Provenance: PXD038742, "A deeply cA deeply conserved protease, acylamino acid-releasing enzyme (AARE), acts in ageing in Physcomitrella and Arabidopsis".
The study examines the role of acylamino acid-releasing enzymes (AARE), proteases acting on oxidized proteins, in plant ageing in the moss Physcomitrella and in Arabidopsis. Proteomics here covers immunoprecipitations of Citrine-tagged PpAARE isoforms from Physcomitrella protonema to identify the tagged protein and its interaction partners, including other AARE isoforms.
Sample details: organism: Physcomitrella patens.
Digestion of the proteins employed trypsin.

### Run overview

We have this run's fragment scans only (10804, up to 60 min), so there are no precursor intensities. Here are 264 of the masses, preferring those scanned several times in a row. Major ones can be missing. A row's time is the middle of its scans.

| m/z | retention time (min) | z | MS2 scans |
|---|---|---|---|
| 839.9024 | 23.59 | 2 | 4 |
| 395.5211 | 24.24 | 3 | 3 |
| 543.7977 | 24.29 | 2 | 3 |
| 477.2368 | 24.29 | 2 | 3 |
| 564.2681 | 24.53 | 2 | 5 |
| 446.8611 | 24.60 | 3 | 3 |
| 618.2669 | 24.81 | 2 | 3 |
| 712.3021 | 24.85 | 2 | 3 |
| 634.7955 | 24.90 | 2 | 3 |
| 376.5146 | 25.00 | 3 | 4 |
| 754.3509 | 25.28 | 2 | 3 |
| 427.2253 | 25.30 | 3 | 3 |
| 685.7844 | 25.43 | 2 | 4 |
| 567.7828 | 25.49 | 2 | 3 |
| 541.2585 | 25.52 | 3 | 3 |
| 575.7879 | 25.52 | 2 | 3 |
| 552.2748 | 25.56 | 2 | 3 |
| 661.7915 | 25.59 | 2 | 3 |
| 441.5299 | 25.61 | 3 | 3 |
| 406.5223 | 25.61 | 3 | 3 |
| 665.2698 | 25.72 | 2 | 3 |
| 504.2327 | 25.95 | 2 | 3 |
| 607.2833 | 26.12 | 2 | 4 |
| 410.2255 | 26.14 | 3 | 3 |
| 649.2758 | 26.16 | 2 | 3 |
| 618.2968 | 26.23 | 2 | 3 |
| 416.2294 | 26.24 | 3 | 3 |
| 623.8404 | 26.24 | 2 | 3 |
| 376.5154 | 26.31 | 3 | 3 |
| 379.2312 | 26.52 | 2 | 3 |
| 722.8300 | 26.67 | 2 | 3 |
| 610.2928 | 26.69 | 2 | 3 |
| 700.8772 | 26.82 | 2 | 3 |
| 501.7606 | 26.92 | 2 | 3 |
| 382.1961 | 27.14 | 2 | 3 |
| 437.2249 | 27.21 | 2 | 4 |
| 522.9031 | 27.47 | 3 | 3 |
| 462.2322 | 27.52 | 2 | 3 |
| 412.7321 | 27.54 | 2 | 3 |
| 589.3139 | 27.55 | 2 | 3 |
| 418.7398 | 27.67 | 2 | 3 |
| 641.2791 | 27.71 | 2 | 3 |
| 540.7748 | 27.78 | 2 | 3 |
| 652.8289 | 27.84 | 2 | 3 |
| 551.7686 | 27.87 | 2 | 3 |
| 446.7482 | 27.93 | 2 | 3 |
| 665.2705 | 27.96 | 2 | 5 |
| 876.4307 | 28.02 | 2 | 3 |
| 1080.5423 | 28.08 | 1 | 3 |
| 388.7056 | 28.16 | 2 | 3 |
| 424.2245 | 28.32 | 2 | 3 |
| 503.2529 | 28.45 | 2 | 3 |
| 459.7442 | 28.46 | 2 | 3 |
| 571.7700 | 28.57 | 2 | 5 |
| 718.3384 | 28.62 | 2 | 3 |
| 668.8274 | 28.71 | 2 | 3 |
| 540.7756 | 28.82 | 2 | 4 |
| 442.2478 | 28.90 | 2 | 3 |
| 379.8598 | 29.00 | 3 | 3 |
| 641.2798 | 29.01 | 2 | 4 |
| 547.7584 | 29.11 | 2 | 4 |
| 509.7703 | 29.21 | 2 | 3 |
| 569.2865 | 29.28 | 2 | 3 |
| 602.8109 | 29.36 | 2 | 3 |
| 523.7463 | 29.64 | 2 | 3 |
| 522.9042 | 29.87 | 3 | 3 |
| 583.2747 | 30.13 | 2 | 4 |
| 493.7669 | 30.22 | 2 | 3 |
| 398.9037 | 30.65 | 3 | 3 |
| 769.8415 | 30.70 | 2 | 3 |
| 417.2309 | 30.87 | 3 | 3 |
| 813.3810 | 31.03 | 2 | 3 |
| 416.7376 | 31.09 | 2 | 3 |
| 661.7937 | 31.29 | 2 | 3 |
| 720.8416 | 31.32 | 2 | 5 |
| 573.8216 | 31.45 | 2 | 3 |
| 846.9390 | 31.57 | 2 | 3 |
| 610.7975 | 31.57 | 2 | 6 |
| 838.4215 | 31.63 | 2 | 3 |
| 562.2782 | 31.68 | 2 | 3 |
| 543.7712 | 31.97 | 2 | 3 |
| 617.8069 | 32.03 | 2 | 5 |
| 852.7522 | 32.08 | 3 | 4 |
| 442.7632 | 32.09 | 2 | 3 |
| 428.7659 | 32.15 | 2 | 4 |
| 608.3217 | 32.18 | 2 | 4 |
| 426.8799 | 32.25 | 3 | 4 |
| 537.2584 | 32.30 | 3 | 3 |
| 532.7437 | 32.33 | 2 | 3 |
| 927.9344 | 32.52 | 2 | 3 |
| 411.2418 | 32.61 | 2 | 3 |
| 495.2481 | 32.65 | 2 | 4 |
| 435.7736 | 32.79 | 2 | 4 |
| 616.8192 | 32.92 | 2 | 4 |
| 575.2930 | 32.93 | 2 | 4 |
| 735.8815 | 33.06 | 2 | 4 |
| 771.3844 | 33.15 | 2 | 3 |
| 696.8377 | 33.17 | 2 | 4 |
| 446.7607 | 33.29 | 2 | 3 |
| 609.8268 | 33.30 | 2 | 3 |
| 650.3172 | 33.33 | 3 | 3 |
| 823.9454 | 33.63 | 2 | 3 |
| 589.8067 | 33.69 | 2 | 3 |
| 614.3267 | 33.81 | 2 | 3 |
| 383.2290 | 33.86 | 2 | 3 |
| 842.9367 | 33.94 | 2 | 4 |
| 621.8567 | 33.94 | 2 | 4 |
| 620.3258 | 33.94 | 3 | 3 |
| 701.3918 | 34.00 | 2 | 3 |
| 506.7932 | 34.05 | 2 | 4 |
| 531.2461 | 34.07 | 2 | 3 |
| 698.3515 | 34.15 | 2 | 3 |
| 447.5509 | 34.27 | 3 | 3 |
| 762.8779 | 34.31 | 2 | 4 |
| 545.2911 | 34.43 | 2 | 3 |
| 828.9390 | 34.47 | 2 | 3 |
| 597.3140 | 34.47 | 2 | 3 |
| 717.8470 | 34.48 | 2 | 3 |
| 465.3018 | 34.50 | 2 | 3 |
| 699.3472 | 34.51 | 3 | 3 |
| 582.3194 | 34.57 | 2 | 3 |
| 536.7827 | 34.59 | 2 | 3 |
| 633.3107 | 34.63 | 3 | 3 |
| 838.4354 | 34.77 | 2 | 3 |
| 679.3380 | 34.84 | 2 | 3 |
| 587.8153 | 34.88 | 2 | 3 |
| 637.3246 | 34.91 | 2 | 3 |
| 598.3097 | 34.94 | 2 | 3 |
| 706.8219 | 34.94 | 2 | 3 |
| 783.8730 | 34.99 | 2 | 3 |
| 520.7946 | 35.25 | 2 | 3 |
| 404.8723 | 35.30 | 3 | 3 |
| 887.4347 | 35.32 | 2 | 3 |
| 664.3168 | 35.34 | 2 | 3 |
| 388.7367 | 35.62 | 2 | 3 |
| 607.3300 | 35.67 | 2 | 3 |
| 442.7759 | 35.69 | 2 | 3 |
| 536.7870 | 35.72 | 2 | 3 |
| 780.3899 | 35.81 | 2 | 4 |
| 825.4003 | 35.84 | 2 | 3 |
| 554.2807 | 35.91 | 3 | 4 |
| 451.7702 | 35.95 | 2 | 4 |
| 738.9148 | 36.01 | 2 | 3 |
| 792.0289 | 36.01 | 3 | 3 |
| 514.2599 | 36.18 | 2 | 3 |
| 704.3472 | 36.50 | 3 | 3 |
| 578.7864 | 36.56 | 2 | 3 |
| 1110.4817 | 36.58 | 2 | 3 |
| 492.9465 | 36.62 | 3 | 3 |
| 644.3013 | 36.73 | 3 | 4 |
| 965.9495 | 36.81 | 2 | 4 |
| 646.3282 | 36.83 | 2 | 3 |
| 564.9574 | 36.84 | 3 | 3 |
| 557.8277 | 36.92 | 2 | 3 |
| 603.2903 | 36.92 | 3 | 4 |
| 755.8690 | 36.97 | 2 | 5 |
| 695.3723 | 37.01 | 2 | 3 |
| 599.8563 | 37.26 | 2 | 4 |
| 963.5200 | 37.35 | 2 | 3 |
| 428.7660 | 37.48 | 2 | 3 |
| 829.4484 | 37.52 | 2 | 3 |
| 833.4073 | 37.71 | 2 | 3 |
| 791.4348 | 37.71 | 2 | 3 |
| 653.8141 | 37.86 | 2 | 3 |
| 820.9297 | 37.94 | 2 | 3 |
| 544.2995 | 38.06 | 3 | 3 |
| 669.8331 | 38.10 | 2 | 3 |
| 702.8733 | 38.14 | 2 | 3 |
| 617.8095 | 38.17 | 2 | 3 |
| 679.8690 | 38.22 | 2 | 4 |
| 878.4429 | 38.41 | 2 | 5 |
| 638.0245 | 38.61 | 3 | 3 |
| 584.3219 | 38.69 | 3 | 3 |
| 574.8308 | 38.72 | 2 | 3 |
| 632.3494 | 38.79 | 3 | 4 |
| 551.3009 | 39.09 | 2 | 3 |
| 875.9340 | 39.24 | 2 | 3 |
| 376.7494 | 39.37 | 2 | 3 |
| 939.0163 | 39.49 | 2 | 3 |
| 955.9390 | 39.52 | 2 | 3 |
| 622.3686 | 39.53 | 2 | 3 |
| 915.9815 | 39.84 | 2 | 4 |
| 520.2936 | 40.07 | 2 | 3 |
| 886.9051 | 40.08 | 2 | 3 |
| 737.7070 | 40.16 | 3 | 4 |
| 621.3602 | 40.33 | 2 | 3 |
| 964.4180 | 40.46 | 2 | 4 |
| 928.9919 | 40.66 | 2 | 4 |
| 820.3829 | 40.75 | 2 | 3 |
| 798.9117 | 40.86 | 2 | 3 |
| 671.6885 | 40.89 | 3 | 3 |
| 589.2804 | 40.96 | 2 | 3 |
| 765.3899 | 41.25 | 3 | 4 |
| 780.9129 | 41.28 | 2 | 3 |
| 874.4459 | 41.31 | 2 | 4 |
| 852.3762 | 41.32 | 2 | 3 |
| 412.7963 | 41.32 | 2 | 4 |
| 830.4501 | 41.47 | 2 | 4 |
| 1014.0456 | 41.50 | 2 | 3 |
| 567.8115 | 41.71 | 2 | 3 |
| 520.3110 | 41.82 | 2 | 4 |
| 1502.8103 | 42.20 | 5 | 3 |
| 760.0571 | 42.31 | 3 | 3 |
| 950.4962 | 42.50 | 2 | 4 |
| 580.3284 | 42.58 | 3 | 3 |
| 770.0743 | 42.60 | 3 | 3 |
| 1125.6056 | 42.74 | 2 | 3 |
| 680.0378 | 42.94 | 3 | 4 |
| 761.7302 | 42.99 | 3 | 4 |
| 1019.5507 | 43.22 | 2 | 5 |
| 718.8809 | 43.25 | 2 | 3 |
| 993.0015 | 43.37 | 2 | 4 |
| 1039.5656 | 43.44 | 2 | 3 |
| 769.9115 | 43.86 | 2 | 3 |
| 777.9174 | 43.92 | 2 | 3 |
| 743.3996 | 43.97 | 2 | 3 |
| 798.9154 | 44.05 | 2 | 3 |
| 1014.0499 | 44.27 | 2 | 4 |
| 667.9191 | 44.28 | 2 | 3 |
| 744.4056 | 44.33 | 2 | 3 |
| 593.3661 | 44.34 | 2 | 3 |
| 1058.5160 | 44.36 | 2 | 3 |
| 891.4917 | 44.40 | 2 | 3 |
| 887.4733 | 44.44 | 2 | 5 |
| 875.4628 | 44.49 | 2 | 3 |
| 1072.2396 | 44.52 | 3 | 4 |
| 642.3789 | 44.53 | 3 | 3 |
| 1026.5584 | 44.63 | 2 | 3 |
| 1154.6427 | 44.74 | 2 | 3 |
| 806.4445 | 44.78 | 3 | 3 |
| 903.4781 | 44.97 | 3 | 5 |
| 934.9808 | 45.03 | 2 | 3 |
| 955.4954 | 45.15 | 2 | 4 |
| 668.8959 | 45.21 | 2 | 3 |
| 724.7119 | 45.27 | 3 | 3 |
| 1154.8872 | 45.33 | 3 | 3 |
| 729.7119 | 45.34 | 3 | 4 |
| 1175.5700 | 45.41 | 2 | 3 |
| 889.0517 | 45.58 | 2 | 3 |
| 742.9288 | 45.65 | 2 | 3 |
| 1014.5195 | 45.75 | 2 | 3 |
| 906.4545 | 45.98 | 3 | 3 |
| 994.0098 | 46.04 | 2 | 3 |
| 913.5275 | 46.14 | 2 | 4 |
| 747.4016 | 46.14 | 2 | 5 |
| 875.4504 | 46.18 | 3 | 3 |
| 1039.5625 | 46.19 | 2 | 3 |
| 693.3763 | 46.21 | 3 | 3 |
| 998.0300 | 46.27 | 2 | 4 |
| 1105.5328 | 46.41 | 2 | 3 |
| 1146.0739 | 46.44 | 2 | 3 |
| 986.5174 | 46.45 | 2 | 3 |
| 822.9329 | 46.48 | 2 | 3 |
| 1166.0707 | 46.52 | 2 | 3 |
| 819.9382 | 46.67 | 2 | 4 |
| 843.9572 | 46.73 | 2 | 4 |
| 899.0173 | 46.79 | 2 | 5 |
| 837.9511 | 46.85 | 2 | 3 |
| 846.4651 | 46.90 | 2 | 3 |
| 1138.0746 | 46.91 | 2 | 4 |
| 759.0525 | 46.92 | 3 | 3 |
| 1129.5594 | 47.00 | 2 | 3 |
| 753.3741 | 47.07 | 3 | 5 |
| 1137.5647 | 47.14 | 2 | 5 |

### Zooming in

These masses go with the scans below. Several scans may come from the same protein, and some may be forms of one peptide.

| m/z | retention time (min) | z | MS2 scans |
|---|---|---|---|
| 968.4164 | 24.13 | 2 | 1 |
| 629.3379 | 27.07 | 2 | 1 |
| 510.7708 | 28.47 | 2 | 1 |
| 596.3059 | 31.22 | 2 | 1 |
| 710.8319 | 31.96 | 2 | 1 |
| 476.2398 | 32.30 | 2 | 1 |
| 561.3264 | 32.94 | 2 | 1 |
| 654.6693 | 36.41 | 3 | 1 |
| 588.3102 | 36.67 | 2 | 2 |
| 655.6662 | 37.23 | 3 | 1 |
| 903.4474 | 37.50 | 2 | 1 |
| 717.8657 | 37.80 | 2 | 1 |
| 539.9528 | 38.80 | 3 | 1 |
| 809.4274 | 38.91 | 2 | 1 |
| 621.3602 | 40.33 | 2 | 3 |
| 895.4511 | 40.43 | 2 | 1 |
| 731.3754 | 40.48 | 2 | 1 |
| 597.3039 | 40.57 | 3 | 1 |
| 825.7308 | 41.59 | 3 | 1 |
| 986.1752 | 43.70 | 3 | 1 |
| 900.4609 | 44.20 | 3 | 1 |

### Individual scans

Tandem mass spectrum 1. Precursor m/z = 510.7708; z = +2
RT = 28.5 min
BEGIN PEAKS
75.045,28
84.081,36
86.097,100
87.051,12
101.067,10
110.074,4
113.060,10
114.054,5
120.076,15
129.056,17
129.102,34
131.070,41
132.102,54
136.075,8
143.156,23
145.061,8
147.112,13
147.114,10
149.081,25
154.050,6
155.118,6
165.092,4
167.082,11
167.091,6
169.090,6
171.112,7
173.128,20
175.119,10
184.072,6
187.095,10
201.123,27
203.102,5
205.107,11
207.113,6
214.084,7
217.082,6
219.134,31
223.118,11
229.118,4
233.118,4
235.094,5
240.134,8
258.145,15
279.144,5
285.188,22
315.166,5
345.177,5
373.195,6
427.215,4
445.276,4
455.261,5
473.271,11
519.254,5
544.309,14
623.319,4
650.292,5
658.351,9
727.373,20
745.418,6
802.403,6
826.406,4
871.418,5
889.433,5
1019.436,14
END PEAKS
Fragment ions: {"y1": 132.10, "y2": 219.13, "b5": 473.27, "b6": 544.31, "b7": 658.35, "b8^2+": 373.20, "b9": 802.40, "b10": 889.43, "y2-H2O": 201.12, "y3-H2O": 258.15, "y4-H2O": 345.18, "b5-H2O": 455.26, "b8-H2O": 727.37, "b10-H2O": 871.42, "a5": 445.28, "imm(K-NH3)": 84.08, "imm(L/I)": 86.10}
Possible peptides:
  KGSSLANSGSL: 99%

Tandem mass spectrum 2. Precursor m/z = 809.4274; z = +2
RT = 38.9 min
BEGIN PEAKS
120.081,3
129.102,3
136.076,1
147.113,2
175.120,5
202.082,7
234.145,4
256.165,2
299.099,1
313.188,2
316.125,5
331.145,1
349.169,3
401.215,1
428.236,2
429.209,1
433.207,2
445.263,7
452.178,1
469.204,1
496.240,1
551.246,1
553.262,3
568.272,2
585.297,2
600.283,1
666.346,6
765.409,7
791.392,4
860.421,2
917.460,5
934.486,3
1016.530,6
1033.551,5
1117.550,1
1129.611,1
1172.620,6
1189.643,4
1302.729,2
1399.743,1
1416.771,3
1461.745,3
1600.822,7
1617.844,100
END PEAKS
Fragment ions: {"y1": 175.12, "y3": 445.26, "y8": 934.49, "y9": 1033.55, "y11": 1189.64, "y12": 1302.73, "y13": 1416.77, "b2": 202.08, "b3": 316.13, "b4": 429.21, "b6": 585.30, "y3-NH3": 428.24, "y5-NH3": 600.28, "y8-NH3": 917.46, "y9-NH3": 1016.53, "y11-NH3": 1172.62, "y13-NH3": 1399.74, "b3-NH3": 299.10, "b5-NH3": 469.20, "b6-NH3": 568.27, "a4": 401.22, "prec": 1617.84, "internal GVV": 256.17, "internal GVVG": 313.19, "internal FLGD": 433.21, "imm(F)": 120.08}
Possible peptides:
  SNNIGVVGFLGDNRR: 99%

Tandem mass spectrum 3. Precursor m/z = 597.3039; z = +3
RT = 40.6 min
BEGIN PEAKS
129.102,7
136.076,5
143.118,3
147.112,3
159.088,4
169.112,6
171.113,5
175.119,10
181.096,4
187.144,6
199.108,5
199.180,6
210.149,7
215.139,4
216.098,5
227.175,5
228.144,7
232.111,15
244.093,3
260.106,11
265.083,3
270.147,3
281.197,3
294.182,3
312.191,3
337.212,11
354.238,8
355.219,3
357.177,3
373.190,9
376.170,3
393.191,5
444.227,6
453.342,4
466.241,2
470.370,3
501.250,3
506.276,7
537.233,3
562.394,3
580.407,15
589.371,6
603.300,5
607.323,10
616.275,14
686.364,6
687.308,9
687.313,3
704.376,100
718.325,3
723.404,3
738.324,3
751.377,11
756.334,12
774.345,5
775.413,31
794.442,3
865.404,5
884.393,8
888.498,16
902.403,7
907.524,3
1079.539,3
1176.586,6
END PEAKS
Fragment ions: {"y1": 175.12, "y3": 393.19, "y4": 506.28, "y5": 607.32, "y6": 704.38, "y7": 775.41, "y8": 888.50, "b2": 260.11, "b3": 373.19, "b4": 444.23, "b5": 501.25, "b6": 616.28, "b7": 687.31, "b8": 774.35, "b9": 902.40, "y6-H2O": 686.36, "b8-H2O": 756.33, "b9-H2O": 884.39, "a2": 232.11, "internal PT-CO": 171.11, "internal PT-H2O": 181.10, "internal TI-CO": 187.14, "internal PT": 199.11, "internal TI": 215.14, "internal SQ": 216.10, "internal AGD": 244.09, "internal APT": 270.15, "internal PTI-H2O": 294.18, "internal PTI": 312.19, "internal LAGD": 357.18}
Possible peptides:
  C(+57.02)VLAGDASQLAPTIMSR: 99%

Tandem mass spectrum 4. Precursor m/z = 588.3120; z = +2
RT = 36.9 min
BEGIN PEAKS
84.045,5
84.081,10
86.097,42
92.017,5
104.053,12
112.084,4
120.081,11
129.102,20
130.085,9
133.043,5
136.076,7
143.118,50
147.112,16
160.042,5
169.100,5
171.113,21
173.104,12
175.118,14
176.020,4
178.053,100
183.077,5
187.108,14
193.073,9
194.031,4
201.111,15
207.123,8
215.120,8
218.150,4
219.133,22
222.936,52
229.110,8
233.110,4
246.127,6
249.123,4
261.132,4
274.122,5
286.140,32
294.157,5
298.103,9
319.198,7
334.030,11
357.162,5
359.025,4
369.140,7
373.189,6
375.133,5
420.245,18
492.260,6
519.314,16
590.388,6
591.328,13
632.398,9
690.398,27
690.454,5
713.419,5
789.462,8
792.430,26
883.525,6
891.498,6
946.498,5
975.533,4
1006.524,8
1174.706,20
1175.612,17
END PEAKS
Fragment ions: {"y1": 175.12, "y4": 492.26, "y5": 591.33, "y6": 690.40, "y7": 789.46, "y9": 975.53, "b2-H2O": 183.08, "b3-H2O": 298.10, "b4-H2O": 369.14, "prec": 1175.61, "imm(E-H2O)": 84.05, "imm(M)": 104.05}
Possible peptides:
  EADAVVVSMVR: 90%
Probably mixed in: GLDVC(+57.02)IVTTAK, 2+, precursor 588.82. Ions: y1 147.11, b2 171.11, y2 218.15, b3 286.14, y3 319.20, y4 420.25, y5 519.31, y6 632.40, y7 792.43, y8 891.50, y9 1006.52

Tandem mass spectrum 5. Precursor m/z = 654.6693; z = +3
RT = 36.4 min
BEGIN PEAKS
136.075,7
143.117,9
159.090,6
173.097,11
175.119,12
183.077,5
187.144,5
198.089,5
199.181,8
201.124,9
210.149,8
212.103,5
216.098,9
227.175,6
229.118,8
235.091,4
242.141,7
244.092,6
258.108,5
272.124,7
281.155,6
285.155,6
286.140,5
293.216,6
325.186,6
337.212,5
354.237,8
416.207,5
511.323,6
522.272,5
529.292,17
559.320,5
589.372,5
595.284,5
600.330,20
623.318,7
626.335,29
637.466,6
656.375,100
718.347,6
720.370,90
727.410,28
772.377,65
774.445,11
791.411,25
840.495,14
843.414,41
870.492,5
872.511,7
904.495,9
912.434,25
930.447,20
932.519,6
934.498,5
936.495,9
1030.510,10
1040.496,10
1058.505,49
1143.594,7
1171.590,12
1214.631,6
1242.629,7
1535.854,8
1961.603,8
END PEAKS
Fragment ions: {"y1": 175.12, "y4": 522.27, "y5": 623.32, "y6": 720.37, "y7": 791.41, "y8": 904.50, "b3": 416.21, "b4": 529.29, "b5": 600.33, "b7": 772.38, "b8": 843.41, "b9": 930.45, "b10": 1058.51, "b11": 1171.59, "b12": 1242.63, "y5-CH4SO": 559.32, "y6-CH4SO": 656.38, "y7-CH4SO": 727.41, "y8-CH4SO": 840.50, "b9-H2O": 912.43, "b10-H2O": 1040.50, "a10": 1030.51, "a11": 1143.59, "a12": 1214.63, "internal SQ-H2O": 198.09, "internal SQ": 216.10, "internal AGD": 244.09}
Possible peptides:
  RC(+57.02)VLAGDASQLAPTIM(+15.99)SR: 99%

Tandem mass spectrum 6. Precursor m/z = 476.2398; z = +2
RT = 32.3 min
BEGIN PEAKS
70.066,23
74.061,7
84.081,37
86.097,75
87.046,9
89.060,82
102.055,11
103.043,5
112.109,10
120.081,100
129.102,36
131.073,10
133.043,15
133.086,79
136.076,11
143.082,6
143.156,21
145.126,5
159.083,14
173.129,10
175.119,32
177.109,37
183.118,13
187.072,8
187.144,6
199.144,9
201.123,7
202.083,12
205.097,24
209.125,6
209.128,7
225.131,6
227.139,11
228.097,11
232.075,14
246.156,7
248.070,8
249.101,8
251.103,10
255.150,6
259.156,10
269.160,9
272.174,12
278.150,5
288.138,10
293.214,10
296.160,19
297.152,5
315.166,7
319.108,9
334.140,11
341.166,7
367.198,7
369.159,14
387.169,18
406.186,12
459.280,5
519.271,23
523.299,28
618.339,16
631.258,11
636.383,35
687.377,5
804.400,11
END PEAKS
Fragment ions: {"y1": 175.12, "y2": 246.16, "y3": 406.19, "y4": 519.27, "y5": 618.34, "y7": 804.40, "b2": 205.10, "b3": 334.14, "imm(L/I)": 86.10, "imm(E)": 102.06, "imm(F)": 120.08, "imm(C(cam))": 133.04}
Possible peptides:
  FGEVLC(+57.02)AR: 99%

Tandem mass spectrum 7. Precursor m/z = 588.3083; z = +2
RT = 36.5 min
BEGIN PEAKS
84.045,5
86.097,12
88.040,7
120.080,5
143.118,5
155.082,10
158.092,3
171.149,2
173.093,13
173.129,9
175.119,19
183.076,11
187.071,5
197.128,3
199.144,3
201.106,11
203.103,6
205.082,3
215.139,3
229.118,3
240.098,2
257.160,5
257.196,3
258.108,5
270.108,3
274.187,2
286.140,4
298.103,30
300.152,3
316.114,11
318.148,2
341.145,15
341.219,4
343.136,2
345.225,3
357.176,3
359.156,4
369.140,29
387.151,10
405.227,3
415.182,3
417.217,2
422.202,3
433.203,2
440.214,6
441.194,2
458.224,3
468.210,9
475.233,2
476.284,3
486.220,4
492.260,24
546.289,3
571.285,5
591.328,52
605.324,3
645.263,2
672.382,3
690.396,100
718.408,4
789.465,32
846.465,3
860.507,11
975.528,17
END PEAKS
The same precursor as scan 4 and at about the same time. The peaks in common include that scan's y1, y4, y5, y6, y7 and y9.
Fragment ions: {"y1": 175.12, "y2": 274.19, "y3": 405.23, "y4": 492.26, "y5": 591.33, "y6": 690.40, "y7": 789.47, "y8": 860.51, "y9": 975.53, "b3": 316.11, "b4": 387.15, "b5": 486.22, "y1-NH3": 158.09, "y2-NH3": 257.16, "y4-NH3": 475.23, "y6-H2O": 672.38, "b2-H2O": 183.08, "b3-H2O": 298.10, "b4-H2O": 369.14, "b5-H2O": 468.21, "a2": 173.09, "a4": 359.16, "internal VV-CO": 171.15, "internal AD": 187.07, "internal VV": 199.14, "internal ADA": 258.11, "internal DAV": 286.14, "internal VSM": 318.15, "internal ADAV": 357.18, "internal VVSM": 417.22, "imm(E-H2O)": 84.05, "imm(D)": 88.04}
Possible peptides:
  EADAVVVSMVR: 99%
Probably mixed in: SLEQLETLSR, 2+, precursor 588.32. Ions: b4 458.22, y4 476.28, y5 605.32, y6 718.41, y7 846.47

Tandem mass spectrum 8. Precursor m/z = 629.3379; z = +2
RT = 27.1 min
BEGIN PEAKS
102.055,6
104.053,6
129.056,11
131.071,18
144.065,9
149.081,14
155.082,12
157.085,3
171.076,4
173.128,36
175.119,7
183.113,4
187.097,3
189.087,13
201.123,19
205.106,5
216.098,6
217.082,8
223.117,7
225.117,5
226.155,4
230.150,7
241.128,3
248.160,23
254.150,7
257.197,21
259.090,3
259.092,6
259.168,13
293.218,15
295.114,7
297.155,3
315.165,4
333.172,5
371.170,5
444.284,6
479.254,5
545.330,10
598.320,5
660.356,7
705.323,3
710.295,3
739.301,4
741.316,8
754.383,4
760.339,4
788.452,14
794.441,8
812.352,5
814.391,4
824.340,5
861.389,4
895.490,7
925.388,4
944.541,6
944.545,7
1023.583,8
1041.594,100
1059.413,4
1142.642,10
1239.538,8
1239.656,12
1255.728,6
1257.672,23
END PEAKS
Fragment ions: {"y2": 248.16, "y4": 444.28, "y5": 545.33, "y6": 660.36, "y7": 788.45, "y9": 944.54, "y10": 1041.59, "y11": 1142.64, "b2": 217.08, "b6": 598.32, "b8": 814.39, "y2-H2O": 230.15, "y10-H2O": 1023.58, "a2": 189.09, "prec": 1257.67, "internal PGV": 254.15}
Possible peptides:
  DTPGVKDTPVTK: 99%

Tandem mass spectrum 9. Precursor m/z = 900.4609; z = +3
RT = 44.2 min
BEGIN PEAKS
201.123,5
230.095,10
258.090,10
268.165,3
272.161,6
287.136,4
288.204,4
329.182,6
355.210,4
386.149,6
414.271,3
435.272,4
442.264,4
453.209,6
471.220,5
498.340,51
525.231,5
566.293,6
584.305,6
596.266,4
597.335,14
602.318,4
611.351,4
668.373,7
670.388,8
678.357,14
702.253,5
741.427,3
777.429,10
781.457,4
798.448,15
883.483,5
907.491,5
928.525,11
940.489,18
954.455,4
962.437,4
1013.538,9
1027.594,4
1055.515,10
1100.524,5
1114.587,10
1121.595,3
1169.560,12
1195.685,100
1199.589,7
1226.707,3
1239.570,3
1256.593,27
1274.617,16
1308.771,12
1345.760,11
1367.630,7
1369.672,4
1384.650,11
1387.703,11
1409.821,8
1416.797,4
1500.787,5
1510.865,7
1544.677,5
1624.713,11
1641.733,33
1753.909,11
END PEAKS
Fragment ions: {"y2": 288.20, "y4": 498.34, "y6": 670.39, "y7": 741.43, "y8": 798.45, "y10": 1013.54, "y11": 1114.59, "y12": 1274.62, "y13": 1387.70, "y14": 1500.79, "b11": 1100.52, "b12": 1199.59, "b5-H2O": 525.23, "b6-H2O": 596.27, "b10-H2O": 954.46, "internal ALS": 272.16, "internal SAQ": 287.14}
Possible peptides:
  EAINDALSSAQVILC(+57.02)TNTGAGDPLIR: 90%

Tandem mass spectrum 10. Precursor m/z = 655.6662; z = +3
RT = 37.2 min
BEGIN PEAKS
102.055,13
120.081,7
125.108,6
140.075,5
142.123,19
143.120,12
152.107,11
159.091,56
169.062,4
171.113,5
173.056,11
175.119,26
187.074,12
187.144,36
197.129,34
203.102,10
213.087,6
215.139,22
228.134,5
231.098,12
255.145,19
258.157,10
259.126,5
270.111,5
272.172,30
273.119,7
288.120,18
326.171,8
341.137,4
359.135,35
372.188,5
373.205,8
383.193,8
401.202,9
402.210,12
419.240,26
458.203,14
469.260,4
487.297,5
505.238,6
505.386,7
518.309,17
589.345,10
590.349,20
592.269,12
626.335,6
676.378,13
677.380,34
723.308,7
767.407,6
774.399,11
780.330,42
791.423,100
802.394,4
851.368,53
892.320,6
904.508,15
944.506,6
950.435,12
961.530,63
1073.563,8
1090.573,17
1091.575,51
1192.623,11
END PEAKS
Fragment ions: {"y1": 175.12, "y2": 272.17, "y3": 419.24, "y6": 791.42, "b4": 401.20, "y2-NH3": 255.15, "y3-NH3": 402.21, "y6-NH3": 774.40, "b4-H2O": 383.19, "a2": 215.14, "a4": 373.21, "internal EGT-H2O": 270.11, "internal EGT": 288.12, "imm(E)": 102.06, "imm(F)": 120.08}
Possible peptides:
  LEGTSLSREEAERSFPR isolated at M+1: 35%
  AGNLHSGLLSTM(+15.99)LSTQYR: 35%
The fragments do not clearly separate these candidates.

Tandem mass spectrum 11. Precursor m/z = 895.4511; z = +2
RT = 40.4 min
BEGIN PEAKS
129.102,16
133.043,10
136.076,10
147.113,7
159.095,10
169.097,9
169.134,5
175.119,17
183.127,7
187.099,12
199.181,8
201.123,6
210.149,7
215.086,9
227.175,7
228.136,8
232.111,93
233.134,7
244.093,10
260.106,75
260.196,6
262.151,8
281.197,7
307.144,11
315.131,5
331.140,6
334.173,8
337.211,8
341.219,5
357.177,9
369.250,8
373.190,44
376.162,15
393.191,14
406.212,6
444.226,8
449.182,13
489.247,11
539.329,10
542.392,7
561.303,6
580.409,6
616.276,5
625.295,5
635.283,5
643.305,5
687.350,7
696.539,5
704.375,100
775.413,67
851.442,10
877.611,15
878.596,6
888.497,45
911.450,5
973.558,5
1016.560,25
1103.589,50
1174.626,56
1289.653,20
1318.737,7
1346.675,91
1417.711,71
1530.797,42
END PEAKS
Same neutral mass as scan 3, in a different charge state and at about the same time. Shared peaks include scan 3's b3, b4, b6, y1, y3, y6, y7 and y8.
Fragment ions: {"y1": 175.12, "y2": 262.15, "y3": 393.19, "y6": 704.38, "y7": 775.41, "y8": 888.50, "y9": 1016.56, "y10": 1103.59, "y11": 1174.63, "y12": 1289.65, "y13": 1346.68, "y14": 1417.71, "y15": 1530.80, "b2": 260.11, "b3": 373.19, "b4": 444.23, "b6": 616.28, "y3-NH3": 376.16, "y4-NH3": 489.25, "y6-NH3": 687.35, "a1": 133.04, "a2": 232.11, "internal AP": 169.10, "internal AGD": 244.09, "internal AGDA": 315.13, "internal VLAG": 341.22, "internal LAGD": 357.18}
Possible peptides:
  C(+57.02)VLAGDASQLAPTIMSR: 99%

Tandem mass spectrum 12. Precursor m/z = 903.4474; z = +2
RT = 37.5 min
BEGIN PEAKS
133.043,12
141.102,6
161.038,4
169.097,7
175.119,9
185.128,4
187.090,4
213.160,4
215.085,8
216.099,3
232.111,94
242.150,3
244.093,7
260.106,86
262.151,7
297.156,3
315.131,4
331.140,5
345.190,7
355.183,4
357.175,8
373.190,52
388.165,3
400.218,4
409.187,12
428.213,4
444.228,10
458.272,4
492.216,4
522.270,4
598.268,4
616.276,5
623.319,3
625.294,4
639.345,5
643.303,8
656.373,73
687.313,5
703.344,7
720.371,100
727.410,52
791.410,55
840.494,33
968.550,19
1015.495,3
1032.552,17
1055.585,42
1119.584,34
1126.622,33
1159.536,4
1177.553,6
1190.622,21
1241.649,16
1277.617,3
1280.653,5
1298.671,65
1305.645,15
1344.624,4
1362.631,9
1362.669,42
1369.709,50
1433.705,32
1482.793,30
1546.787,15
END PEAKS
Compared with scan 3, this peptide measures about 15.99 Da heavier. The peaks in common include scan 3's b2, b3, b4, b6, b7 and y1. Shifted by that mass: that scan's y3 to 409.19, y4 to 522.27, y5 to 623.32, y6 to 720.37, y7 to 791.41.
Fragment ions: {"y1": 175.12, "y2": 262.15, "y3": 409.19, "y4": 522.27, "y5": 623.32, "y6": 720.37, "y7": 791.41, "y9": 1032.55, "y10": 1119.58, "y11": 1190.62, "y12": 1305.65, "y13": 1362.67, "y14": 1433.71, "y15": 1546.79, "b2": 260.11, "b3": 373.19, "b4": 444.23, "b6": 616.28, "b7": 687.31, "b10": 1015.50, "y3-CH4SO": 345.19, "y4-CH4SO": 458.27, "y6-CH4SO": 656.37, "y6-NH3": 703.34, "y7-CH4SO": 727.41, "y8-CH4SO": 840.49, "y9-CH4SO": 968.55, "y10-CH4SO": 1055.59, "y11-CH4SO": 1126.62, "y12-CH4SO": 1241.65, "y13-CH4SO": 1298.67, "y14-CH4SO": 1369.71, "y15-CH4SO": 1482.79, "b3-H2O": 355.18, "b6-H2O": 598.27, "a1": 133.04, "a2": 232.11, "internal AP-CO": 141.10, "internal AP": 169.10, "internal LA": 185.13, "internal VL": 213.16, "internal SQ": 216.10, "internal QL": 242.15, "internal AGD": 244.09, "internal AGDA": 315.13, "internal LAGD": 357.18, "internal ASQL": 400.22}
Possible peptides:
  C(+57.02)VLAGDASQLAPTIM(+15.99)SR: 99%

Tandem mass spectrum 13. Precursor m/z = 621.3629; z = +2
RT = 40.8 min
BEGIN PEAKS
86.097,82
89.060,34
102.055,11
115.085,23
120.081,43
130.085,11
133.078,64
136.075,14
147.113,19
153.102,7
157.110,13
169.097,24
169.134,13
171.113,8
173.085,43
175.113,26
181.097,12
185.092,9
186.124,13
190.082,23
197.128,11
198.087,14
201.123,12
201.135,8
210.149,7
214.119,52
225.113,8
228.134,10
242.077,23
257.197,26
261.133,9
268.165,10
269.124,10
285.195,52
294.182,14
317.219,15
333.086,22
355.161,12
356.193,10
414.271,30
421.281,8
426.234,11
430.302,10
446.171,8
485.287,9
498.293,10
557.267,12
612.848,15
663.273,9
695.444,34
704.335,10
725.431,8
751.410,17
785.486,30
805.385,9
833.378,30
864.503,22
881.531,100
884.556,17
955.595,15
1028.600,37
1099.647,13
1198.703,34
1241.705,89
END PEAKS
Fragment ions: {"y1": 147.11, "y3": 317.22, "y4": 430.30, "y7": 785.49, "y8": 884.56, "y9": 955.60, "y11": 1099.65, "y1-NH3": 130.09, "b4-H2O": 269.12, "a2": 115.09, "prec-NH3^2+": 612.85, "imm(L/I)": 86.10}
Possible peptides:
  AAGSAVNQLLGIK: 99%

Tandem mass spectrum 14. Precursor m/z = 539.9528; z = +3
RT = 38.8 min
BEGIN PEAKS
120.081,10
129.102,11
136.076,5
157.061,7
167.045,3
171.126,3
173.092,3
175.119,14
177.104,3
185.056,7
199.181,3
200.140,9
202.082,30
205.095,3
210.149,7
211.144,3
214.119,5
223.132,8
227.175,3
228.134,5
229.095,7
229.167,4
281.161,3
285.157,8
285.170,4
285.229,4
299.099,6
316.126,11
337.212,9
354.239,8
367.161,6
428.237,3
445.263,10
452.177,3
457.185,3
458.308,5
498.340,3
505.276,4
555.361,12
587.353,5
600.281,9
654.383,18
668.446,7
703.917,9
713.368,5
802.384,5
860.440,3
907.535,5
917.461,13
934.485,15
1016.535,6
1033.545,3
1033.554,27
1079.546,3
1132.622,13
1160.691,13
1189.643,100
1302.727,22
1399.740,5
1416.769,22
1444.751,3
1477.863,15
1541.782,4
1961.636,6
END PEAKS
The same neutral mass as scan 2, at another charge and at about the same time. Recurring here: scan 2's b3, y1, y3, y8, y9, y11, y12 and y13.
Fragment ions: {"y1": 175.12, "y3": 445.26, "y3^2+": 223.13, "y8": 934.49, "y9": 1033.55, "y10": 1132.62, "y11": 1189.64, "y12": 1302.73, "y13": 1416.77, "b2": 202.08, "b3": 316.13, "y3-NH3": 428.24, "y5-NH3": 600.28, "y6-NH3": 713.37, "y7-NH3": 860.44, "y8-NH3": 917.46, "y9-NH3": 1016.54, "y13-NH3": 1399.74, "b2-NH3": 185.06, "b3-NH3": 299.10, "internal NI-CO": 200.14, "internal GF": 205.10, "internal NI": 228.13, "internal NN": 229.10, "internal NIG": 285.16, "imm(F)": 120.08}
Possible peptides:
  SNNIGVVGFLGDNRR: 99%

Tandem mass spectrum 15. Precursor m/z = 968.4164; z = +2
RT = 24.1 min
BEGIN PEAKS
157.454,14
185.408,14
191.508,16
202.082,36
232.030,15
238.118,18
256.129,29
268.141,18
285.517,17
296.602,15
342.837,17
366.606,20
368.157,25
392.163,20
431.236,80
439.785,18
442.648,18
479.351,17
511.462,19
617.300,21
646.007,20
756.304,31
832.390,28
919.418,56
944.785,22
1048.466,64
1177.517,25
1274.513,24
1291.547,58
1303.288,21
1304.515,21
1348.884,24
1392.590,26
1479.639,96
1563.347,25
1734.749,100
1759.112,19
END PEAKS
Fragment ions: {"y4": 431.24, "y6": 617.30, "y8": 832.39, "y9": 919.42, "y10": 1048.47, "y11": 1177.52, "y12": 1291.55, "y13": 1392.59, "y14": 1479.64, "y17": 1734.75, "b2": 202.08, "y12-NH3": 1274.51, "b4-H2O": 368.16, "internal PSA-H2O": 238.12, "internal PSA": 256.13}
Possible peptides:
  SNPSASTNEESSQADAGQR: 99%

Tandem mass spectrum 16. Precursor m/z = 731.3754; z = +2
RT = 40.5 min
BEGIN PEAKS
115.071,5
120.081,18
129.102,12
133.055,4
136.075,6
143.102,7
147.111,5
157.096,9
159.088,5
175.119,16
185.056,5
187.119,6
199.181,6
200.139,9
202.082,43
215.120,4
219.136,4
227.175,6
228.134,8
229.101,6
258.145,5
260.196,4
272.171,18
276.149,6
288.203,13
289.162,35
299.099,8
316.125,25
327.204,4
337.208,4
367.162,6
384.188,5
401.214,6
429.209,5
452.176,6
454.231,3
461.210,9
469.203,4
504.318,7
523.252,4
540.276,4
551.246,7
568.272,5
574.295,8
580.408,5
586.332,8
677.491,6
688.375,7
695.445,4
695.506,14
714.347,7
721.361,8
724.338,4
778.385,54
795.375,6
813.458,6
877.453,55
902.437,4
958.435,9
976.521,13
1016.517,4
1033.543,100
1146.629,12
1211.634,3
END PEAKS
Relative to scan 14, the neutral mass is about 156.10 Da lighter. Shared peaks include scan 14's b2, b3 and y1. Moved by the same mass: scan 14's y3 to 289.16 (y2 here), y8 to 778.39 (y7 here), y9 to 877.45 (y8 here), y10 to 976.52 (y9 here), y11 to 1033.54 (y10 here).
Fragment ions: {"y1": 175.12, "y2": 289.16, "y4": 461.21, "y5": 574.30, "y6": 721.36, "y7": 778.39, "y8": 877.45, "y9": 976.52, "y10": 1033.54, "y11": 1146.63, "b2": 202.08, "b3": 316.13, "b4": 429.21, "y10-NH3": 1016.52, "b2-NH3": 185.06, "b3-NH3": 299.10, "b5-NH3": 469.20, "b6-NH3": 568.27, "a4": 401.21, "internal GV-CO": 129.10, "internal GV": 157.10, "internal NI-CO": 200.14, "internal NI": 228.13, "imm(F)": 120.08}
Possible peptides:
  SNNIGVVGFLGDNR: 99%

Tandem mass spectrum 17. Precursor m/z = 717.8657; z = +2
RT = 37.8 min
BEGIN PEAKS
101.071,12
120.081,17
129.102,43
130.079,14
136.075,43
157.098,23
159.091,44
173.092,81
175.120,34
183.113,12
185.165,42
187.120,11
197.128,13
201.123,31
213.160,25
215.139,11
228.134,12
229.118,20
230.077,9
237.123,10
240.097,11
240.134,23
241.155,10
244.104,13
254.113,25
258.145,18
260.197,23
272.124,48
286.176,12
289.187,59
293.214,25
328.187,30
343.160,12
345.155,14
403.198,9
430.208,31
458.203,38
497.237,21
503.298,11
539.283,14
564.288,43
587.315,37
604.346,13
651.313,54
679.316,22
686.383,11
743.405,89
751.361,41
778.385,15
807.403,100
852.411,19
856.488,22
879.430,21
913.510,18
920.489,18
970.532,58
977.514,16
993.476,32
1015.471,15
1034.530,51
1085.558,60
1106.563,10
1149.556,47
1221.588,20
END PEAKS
Fragment ions: {"y1": 175.12, "y5": 651.31, "y7": 807.40, "y8": 920.49, "y9": 977.51, "y10": 1034.53, "y11": 1149.56, "b2": 173.09, "b3": 286.18, "y5-CH4SO": 587.32, "y6-CH4SO": 686.38, "y7-CH4SO": 743.41, "y8-CH4SO": 856.49, "y9-CH4SO": 913.51, "y10-CH4SO": 970.53, "y11-CH4SO": 1085.56, "b6-H2O": 497.24, "internal GGL": 228.13, "internal DGG": 230.08, "internal LDGG": 343.16}
Possible peptides:
  TALDGGLGVSLM(+15.99)ER: 99%

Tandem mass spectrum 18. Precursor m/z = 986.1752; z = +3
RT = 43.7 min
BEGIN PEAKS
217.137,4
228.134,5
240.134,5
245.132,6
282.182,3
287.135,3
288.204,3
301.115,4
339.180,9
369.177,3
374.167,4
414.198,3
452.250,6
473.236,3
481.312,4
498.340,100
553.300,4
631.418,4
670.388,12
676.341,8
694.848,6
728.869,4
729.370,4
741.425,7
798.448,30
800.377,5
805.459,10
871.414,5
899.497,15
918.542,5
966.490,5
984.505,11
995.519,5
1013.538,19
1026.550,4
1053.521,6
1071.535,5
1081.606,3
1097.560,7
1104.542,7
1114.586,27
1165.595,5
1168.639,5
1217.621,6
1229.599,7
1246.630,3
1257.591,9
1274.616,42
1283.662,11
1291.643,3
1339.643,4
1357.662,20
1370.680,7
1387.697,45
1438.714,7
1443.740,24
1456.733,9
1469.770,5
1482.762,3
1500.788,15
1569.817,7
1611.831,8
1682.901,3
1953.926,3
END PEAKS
Against scan 9, this peptide measures about 257.14 Da heavier. Recurring here: scan 9's y6, y7, y8, y10, y11, y12, y13 and y14. Moved by the same mass: that scan's b11 to 1357.66 (b13 here), b12 to 1456.73 (b14 here).
Fragment ions: {"y2": 288.20, "y4": 498.34, "y6": 670.39, "y7": 741.43, "y8": 798.45, "y9": 899.50, "y10": 1013.54, "y11": 1114.59, "y12": 1274.62, "y13": 1387.70, "y14": 1500.79, "b7": 800.38, "b8": 871.41, "b9": 984.51, "b10": 1071.54, "b12": 1229.60, "b13": 1357.66, "b14": 1456.73, "b14^2+": 728.87, "b15": 1569.82, "b16": 1682.90, "y4-NH3": 481.31, "y10-H2O": 995.52, "y11-NH3": 1097.56, "y12-NH3": 1257.59, "y13-NH3": 1370.68, "y14-H2O": 1482.76, "b2-H2O": 240.13, "b3-H2O": 369.18, "b5-H2O": 553.30, "b9-H2O": 966.49, "b10-H2O": 1053.52, "b13-H2O": 1339.64, "b14-H2O": 1438.71, "internal IN": 228.13, "internal SAQ": 287.14, "internal NDA": 301.12, "internal SSAQ": 374.17, "internal AIND": 414.20, "b14^2+ M+1": 729.37}
Possible peptides:
  EKEAINDALSSAQVILC(+57.02)TNTGAGDPLIR: 99%

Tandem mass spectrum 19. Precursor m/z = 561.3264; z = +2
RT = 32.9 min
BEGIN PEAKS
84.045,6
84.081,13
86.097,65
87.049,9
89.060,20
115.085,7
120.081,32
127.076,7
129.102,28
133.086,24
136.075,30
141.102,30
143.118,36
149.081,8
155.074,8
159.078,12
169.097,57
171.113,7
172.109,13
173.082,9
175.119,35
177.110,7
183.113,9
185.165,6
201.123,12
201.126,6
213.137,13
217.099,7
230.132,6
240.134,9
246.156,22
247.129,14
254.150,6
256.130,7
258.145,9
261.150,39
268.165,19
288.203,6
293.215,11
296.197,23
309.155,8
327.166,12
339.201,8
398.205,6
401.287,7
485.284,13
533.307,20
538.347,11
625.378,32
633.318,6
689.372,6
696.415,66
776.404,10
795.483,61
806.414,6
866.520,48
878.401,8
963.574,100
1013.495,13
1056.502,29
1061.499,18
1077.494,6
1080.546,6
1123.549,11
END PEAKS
Fragment ions: {"y1": 175.12, "y2": 288.20, "y3": 401.29, "y4": 538.35, "y5": 625.38, "y6": 696.42, "y7": 795.48, "y8": 866.52, "y9": 963.57, "b2": 159.08, "b3": 256.13, "b4": 327.17, "b4-H2O": 309.16, "internal APA": 240.13, "internal VAS": 258.15, "internal PAV": 268.17, "internal APAV": 339.20, "imm(L/I)": 86.10}
Possible peptides:
  SAPAVASHLLR: 99%

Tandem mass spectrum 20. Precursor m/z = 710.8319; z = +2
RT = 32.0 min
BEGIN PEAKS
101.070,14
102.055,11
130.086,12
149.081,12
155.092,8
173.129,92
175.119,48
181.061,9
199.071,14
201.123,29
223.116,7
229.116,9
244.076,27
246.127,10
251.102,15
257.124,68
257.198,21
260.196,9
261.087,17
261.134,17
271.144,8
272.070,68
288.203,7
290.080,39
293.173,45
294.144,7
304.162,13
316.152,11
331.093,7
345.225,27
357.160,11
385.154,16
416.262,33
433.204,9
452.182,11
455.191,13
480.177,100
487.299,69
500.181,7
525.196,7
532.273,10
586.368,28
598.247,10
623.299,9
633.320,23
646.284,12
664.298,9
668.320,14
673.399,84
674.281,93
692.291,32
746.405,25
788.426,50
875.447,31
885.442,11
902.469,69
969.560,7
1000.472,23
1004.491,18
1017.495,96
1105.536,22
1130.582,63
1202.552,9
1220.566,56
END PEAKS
Fragment ions: {"y1": 175.12, "y2": 288.20, "y3": 345.23, "y4": 416.26, "y5": 487.30, "y6": 586.37, "y7": 673.40, "y8": 788.43, "y9": 902.47, "y10": 1017.50, "y11": 1130.58, "b2": 290.08, "y9-NH3": 885.44, "y10-NH3": 1000.47, "b2-H2O": 272.07, "b3-H2O": 385.15, "b4-H2O": 500.18, "a1": 102.06, "internal LD-CO": 201.12, "internal LD": 229.12}
Possible peptides:
  EC(+57.02)LDNDSVAAGIR isolated at M+1: 99%

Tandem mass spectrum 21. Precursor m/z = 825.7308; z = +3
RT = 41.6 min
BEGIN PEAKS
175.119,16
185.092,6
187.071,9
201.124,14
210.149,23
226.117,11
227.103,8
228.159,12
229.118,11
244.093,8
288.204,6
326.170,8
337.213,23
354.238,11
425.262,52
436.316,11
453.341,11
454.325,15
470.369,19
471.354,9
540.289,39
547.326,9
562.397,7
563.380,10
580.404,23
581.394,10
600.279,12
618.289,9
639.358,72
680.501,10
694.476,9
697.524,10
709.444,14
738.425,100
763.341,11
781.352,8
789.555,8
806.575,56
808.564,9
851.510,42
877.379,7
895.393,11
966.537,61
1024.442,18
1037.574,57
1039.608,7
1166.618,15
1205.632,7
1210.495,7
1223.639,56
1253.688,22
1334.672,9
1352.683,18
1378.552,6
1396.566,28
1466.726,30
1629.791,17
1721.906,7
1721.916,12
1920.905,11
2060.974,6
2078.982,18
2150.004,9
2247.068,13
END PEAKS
Fragment ions: {"y1": 175.12, "y2": 288.20, "y3": 425.26, "y4": 540.29, "y5": 639.36, "y6": 738.43, "y7": 851.51, "y8": 966.54, "y9": 1037.57, "y10": 1166.62, "y11": 1223.64, "y12": 1352.68, "y13": 1466.73, "y14": 1629.79, "y17": 1920.91, "y19": 2078.98, "y20": 2150.00, "y21": 2247.07, "b2": 229.12, "b3": 326.17, "y11-H2O": 1205.63, "y12-H2O": 1334.67, "y19-H2O": 2060.97, "a2": 201.12, "internal EG": 187.07, "internal PAG": 226.12, "internal NE": 244.09}
Possible peptides:
  LDPAGTGSFYNEGEADIVVDHIR: 99%

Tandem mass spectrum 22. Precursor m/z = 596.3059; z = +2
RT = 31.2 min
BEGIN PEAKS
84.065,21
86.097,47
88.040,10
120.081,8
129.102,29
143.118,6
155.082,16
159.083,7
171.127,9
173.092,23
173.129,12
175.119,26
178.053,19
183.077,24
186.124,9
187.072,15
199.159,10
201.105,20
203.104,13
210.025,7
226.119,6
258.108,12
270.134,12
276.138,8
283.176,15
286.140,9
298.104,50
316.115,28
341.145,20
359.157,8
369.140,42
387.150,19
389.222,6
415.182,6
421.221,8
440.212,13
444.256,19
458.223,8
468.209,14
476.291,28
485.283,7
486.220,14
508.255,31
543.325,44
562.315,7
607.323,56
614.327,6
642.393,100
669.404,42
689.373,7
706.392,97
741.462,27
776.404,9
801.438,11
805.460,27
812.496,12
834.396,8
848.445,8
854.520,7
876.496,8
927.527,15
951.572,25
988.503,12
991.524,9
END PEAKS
Relative to scan 4, this peptide measures about 15.99 Da heavier. The peaks in common include that scan's y1. Moved by the same mass: scan 4's y4 to 508.26, y5 to 607.32, y6 to 706.39, y7 to 805.46, y9 to 991.52.
Fragment ions: {"y1": 175.12, "y3": 421.22, "y4": 508.26, "y5": 607.32, "y6": 706.39, "y7": 805.46, "y8": 876.50, "y9": 991.52, "b3": 316.12, "b4": 387.15, "b5": 486.22, "y4-CH4SO": 444.26, "y5-CH4SO": 543.33, "y6-CH4SO": 642.39, "y7-CH4SO": 741.46, "y8-CH4SO": 812.50, "y9-CH4SO": 927.53, "b2-H2O": 183.08, "b3-H2O": 298.10, "b4-H2O": 369.14, "b5-H2O": 468.21, "a2": 173.09, "a4": 359.16, "a5": 458.22, "internal ADA": 258.11, "internal DAV": 286.14, "imm(D)": 88.04}
Possible peptides:
  EADAVVVSM(+15.99)VR: 99%

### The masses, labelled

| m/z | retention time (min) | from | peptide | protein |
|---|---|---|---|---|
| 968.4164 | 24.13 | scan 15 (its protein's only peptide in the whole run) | SNPSASTNEESSQADAGQR | Uncharacterized protein (A0A2K1IUP2) (rests on one peptide) |
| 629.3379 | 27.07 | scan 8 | DTPGVKDTPVTK | Helicase ATP-binding domain-containing protein (A0A2K1KLE9) |
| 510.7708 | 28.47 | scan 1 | KGSSLANSGSL | Helicase ATP-binding domain-containing protein (A0A2K1KLE9) |
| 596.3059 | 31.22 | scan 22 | EADAVVVSM(+15.99)VR | Helicase ATP-binding domain-containing protein (A0A2K1KLE9) |
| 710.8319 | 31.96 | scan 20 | EC(+57.02)LDNDSVAAGIR isolated at M+1 | Helicase ATP-binding domain-containing protein (A0A2K1KLE9) |
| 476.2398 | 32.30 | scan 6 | FGEVLC(+57.02)AR | Helicase ATP-binding domain-containing protein (A0A2K1KLE9) |
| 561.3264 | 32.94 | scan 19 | SAPAVASHLLR | Helicase ATP-binding domain-containing protein (A0A2K1KLE9) |
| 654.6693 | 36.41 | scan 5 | RC(+57.02)VLAGDASQLAPTIM(+15.99)SR | Helicase ATP-binding domain-containing protein (A0A2K1KLE9) |
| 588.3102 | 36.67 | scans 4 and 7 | EADAVVVSMVR | Helicase ATP-binding domain-containing protein (A0A2K1KLE9) |
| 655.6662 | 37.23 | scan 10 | LEGTSLSREEAERSFPR isolated at M+1 (only a guess) | - |
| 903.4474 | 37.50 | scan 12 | C(+57.02)VLAGDASQLAPTIM(+15.99)SR | Helicase ATP-binding domain-containing protein (A0A2K1KLE9) |
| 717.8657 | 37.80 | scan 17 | TALDGGLGVSLM(+15.99)ER | Helicase ATP-binding domain-containing protein (A0A2K1KLE9) |
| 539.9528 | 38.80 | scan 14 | SNNIGVVGFLGDNRR | Helicase ATP-binding domain-containing protein (A0A2K1KLE9) |
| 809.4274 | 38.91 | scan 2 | SNNIGVVGFLGDNRR | Helicase ATP-binding domain-containing protein (A0A2K1KLE9) |
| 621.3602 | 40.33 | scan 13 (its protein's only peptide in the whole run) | AAGSAVNQLLGIK | Chlorophyll synthase (A0A2K1JLS3) (rests on one peptide) |
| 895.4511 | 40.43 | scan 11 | C(+57.02)VLAGDASQLAPTIMSR | Helicase ATP-binding domain-containing protein (A0A2K1KLE9) |
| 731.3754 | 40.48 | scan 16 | SNNIGVVGFLGDNR | Helicase ATP-binding domain-containing protein (A0A2K1KLE9) |
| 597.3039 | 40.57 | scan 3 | C(+57.02)VLAGDASQLAPTIMSR | Helicase ATP-binding domain-containing protein (A0A2K1KLE9) |
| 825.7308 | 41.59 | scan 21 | LDPAGTGSFYNEGEADIVVDHIR | Helicase ATP-binding domain-containing protein (A0A2K1KLE9) |
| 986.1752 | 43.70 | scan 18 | EKEAINDALSSAQVILC(+57.02)TNTGAGDPLIR | Helicase ATP-binding domain-containing protein (A0A2K1KLE9) |
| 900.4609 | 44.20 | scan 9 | EAINDALSSAQVILC(+57.02)TNTGAGDPLIR | Helicase ATP-binding domain-containing protein (A0A2K1KLE9) |

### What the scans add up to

- Scans 1, 2, 3, 4, 5, 6, 7, 8, 9, 11, 12, 14, 16, 17, 18, 19, 20, 21 and 22: 14 peptides of Helicase ATP-binding domain-containing protein (LOC112282469, A0A2K1KLE9, Physcomitrium patens). These scans cover residues 653-665, 679-706, 736-767, 805-827, 850-872, 922-947, 984-991 and 1001-1011 of its 1011 residues.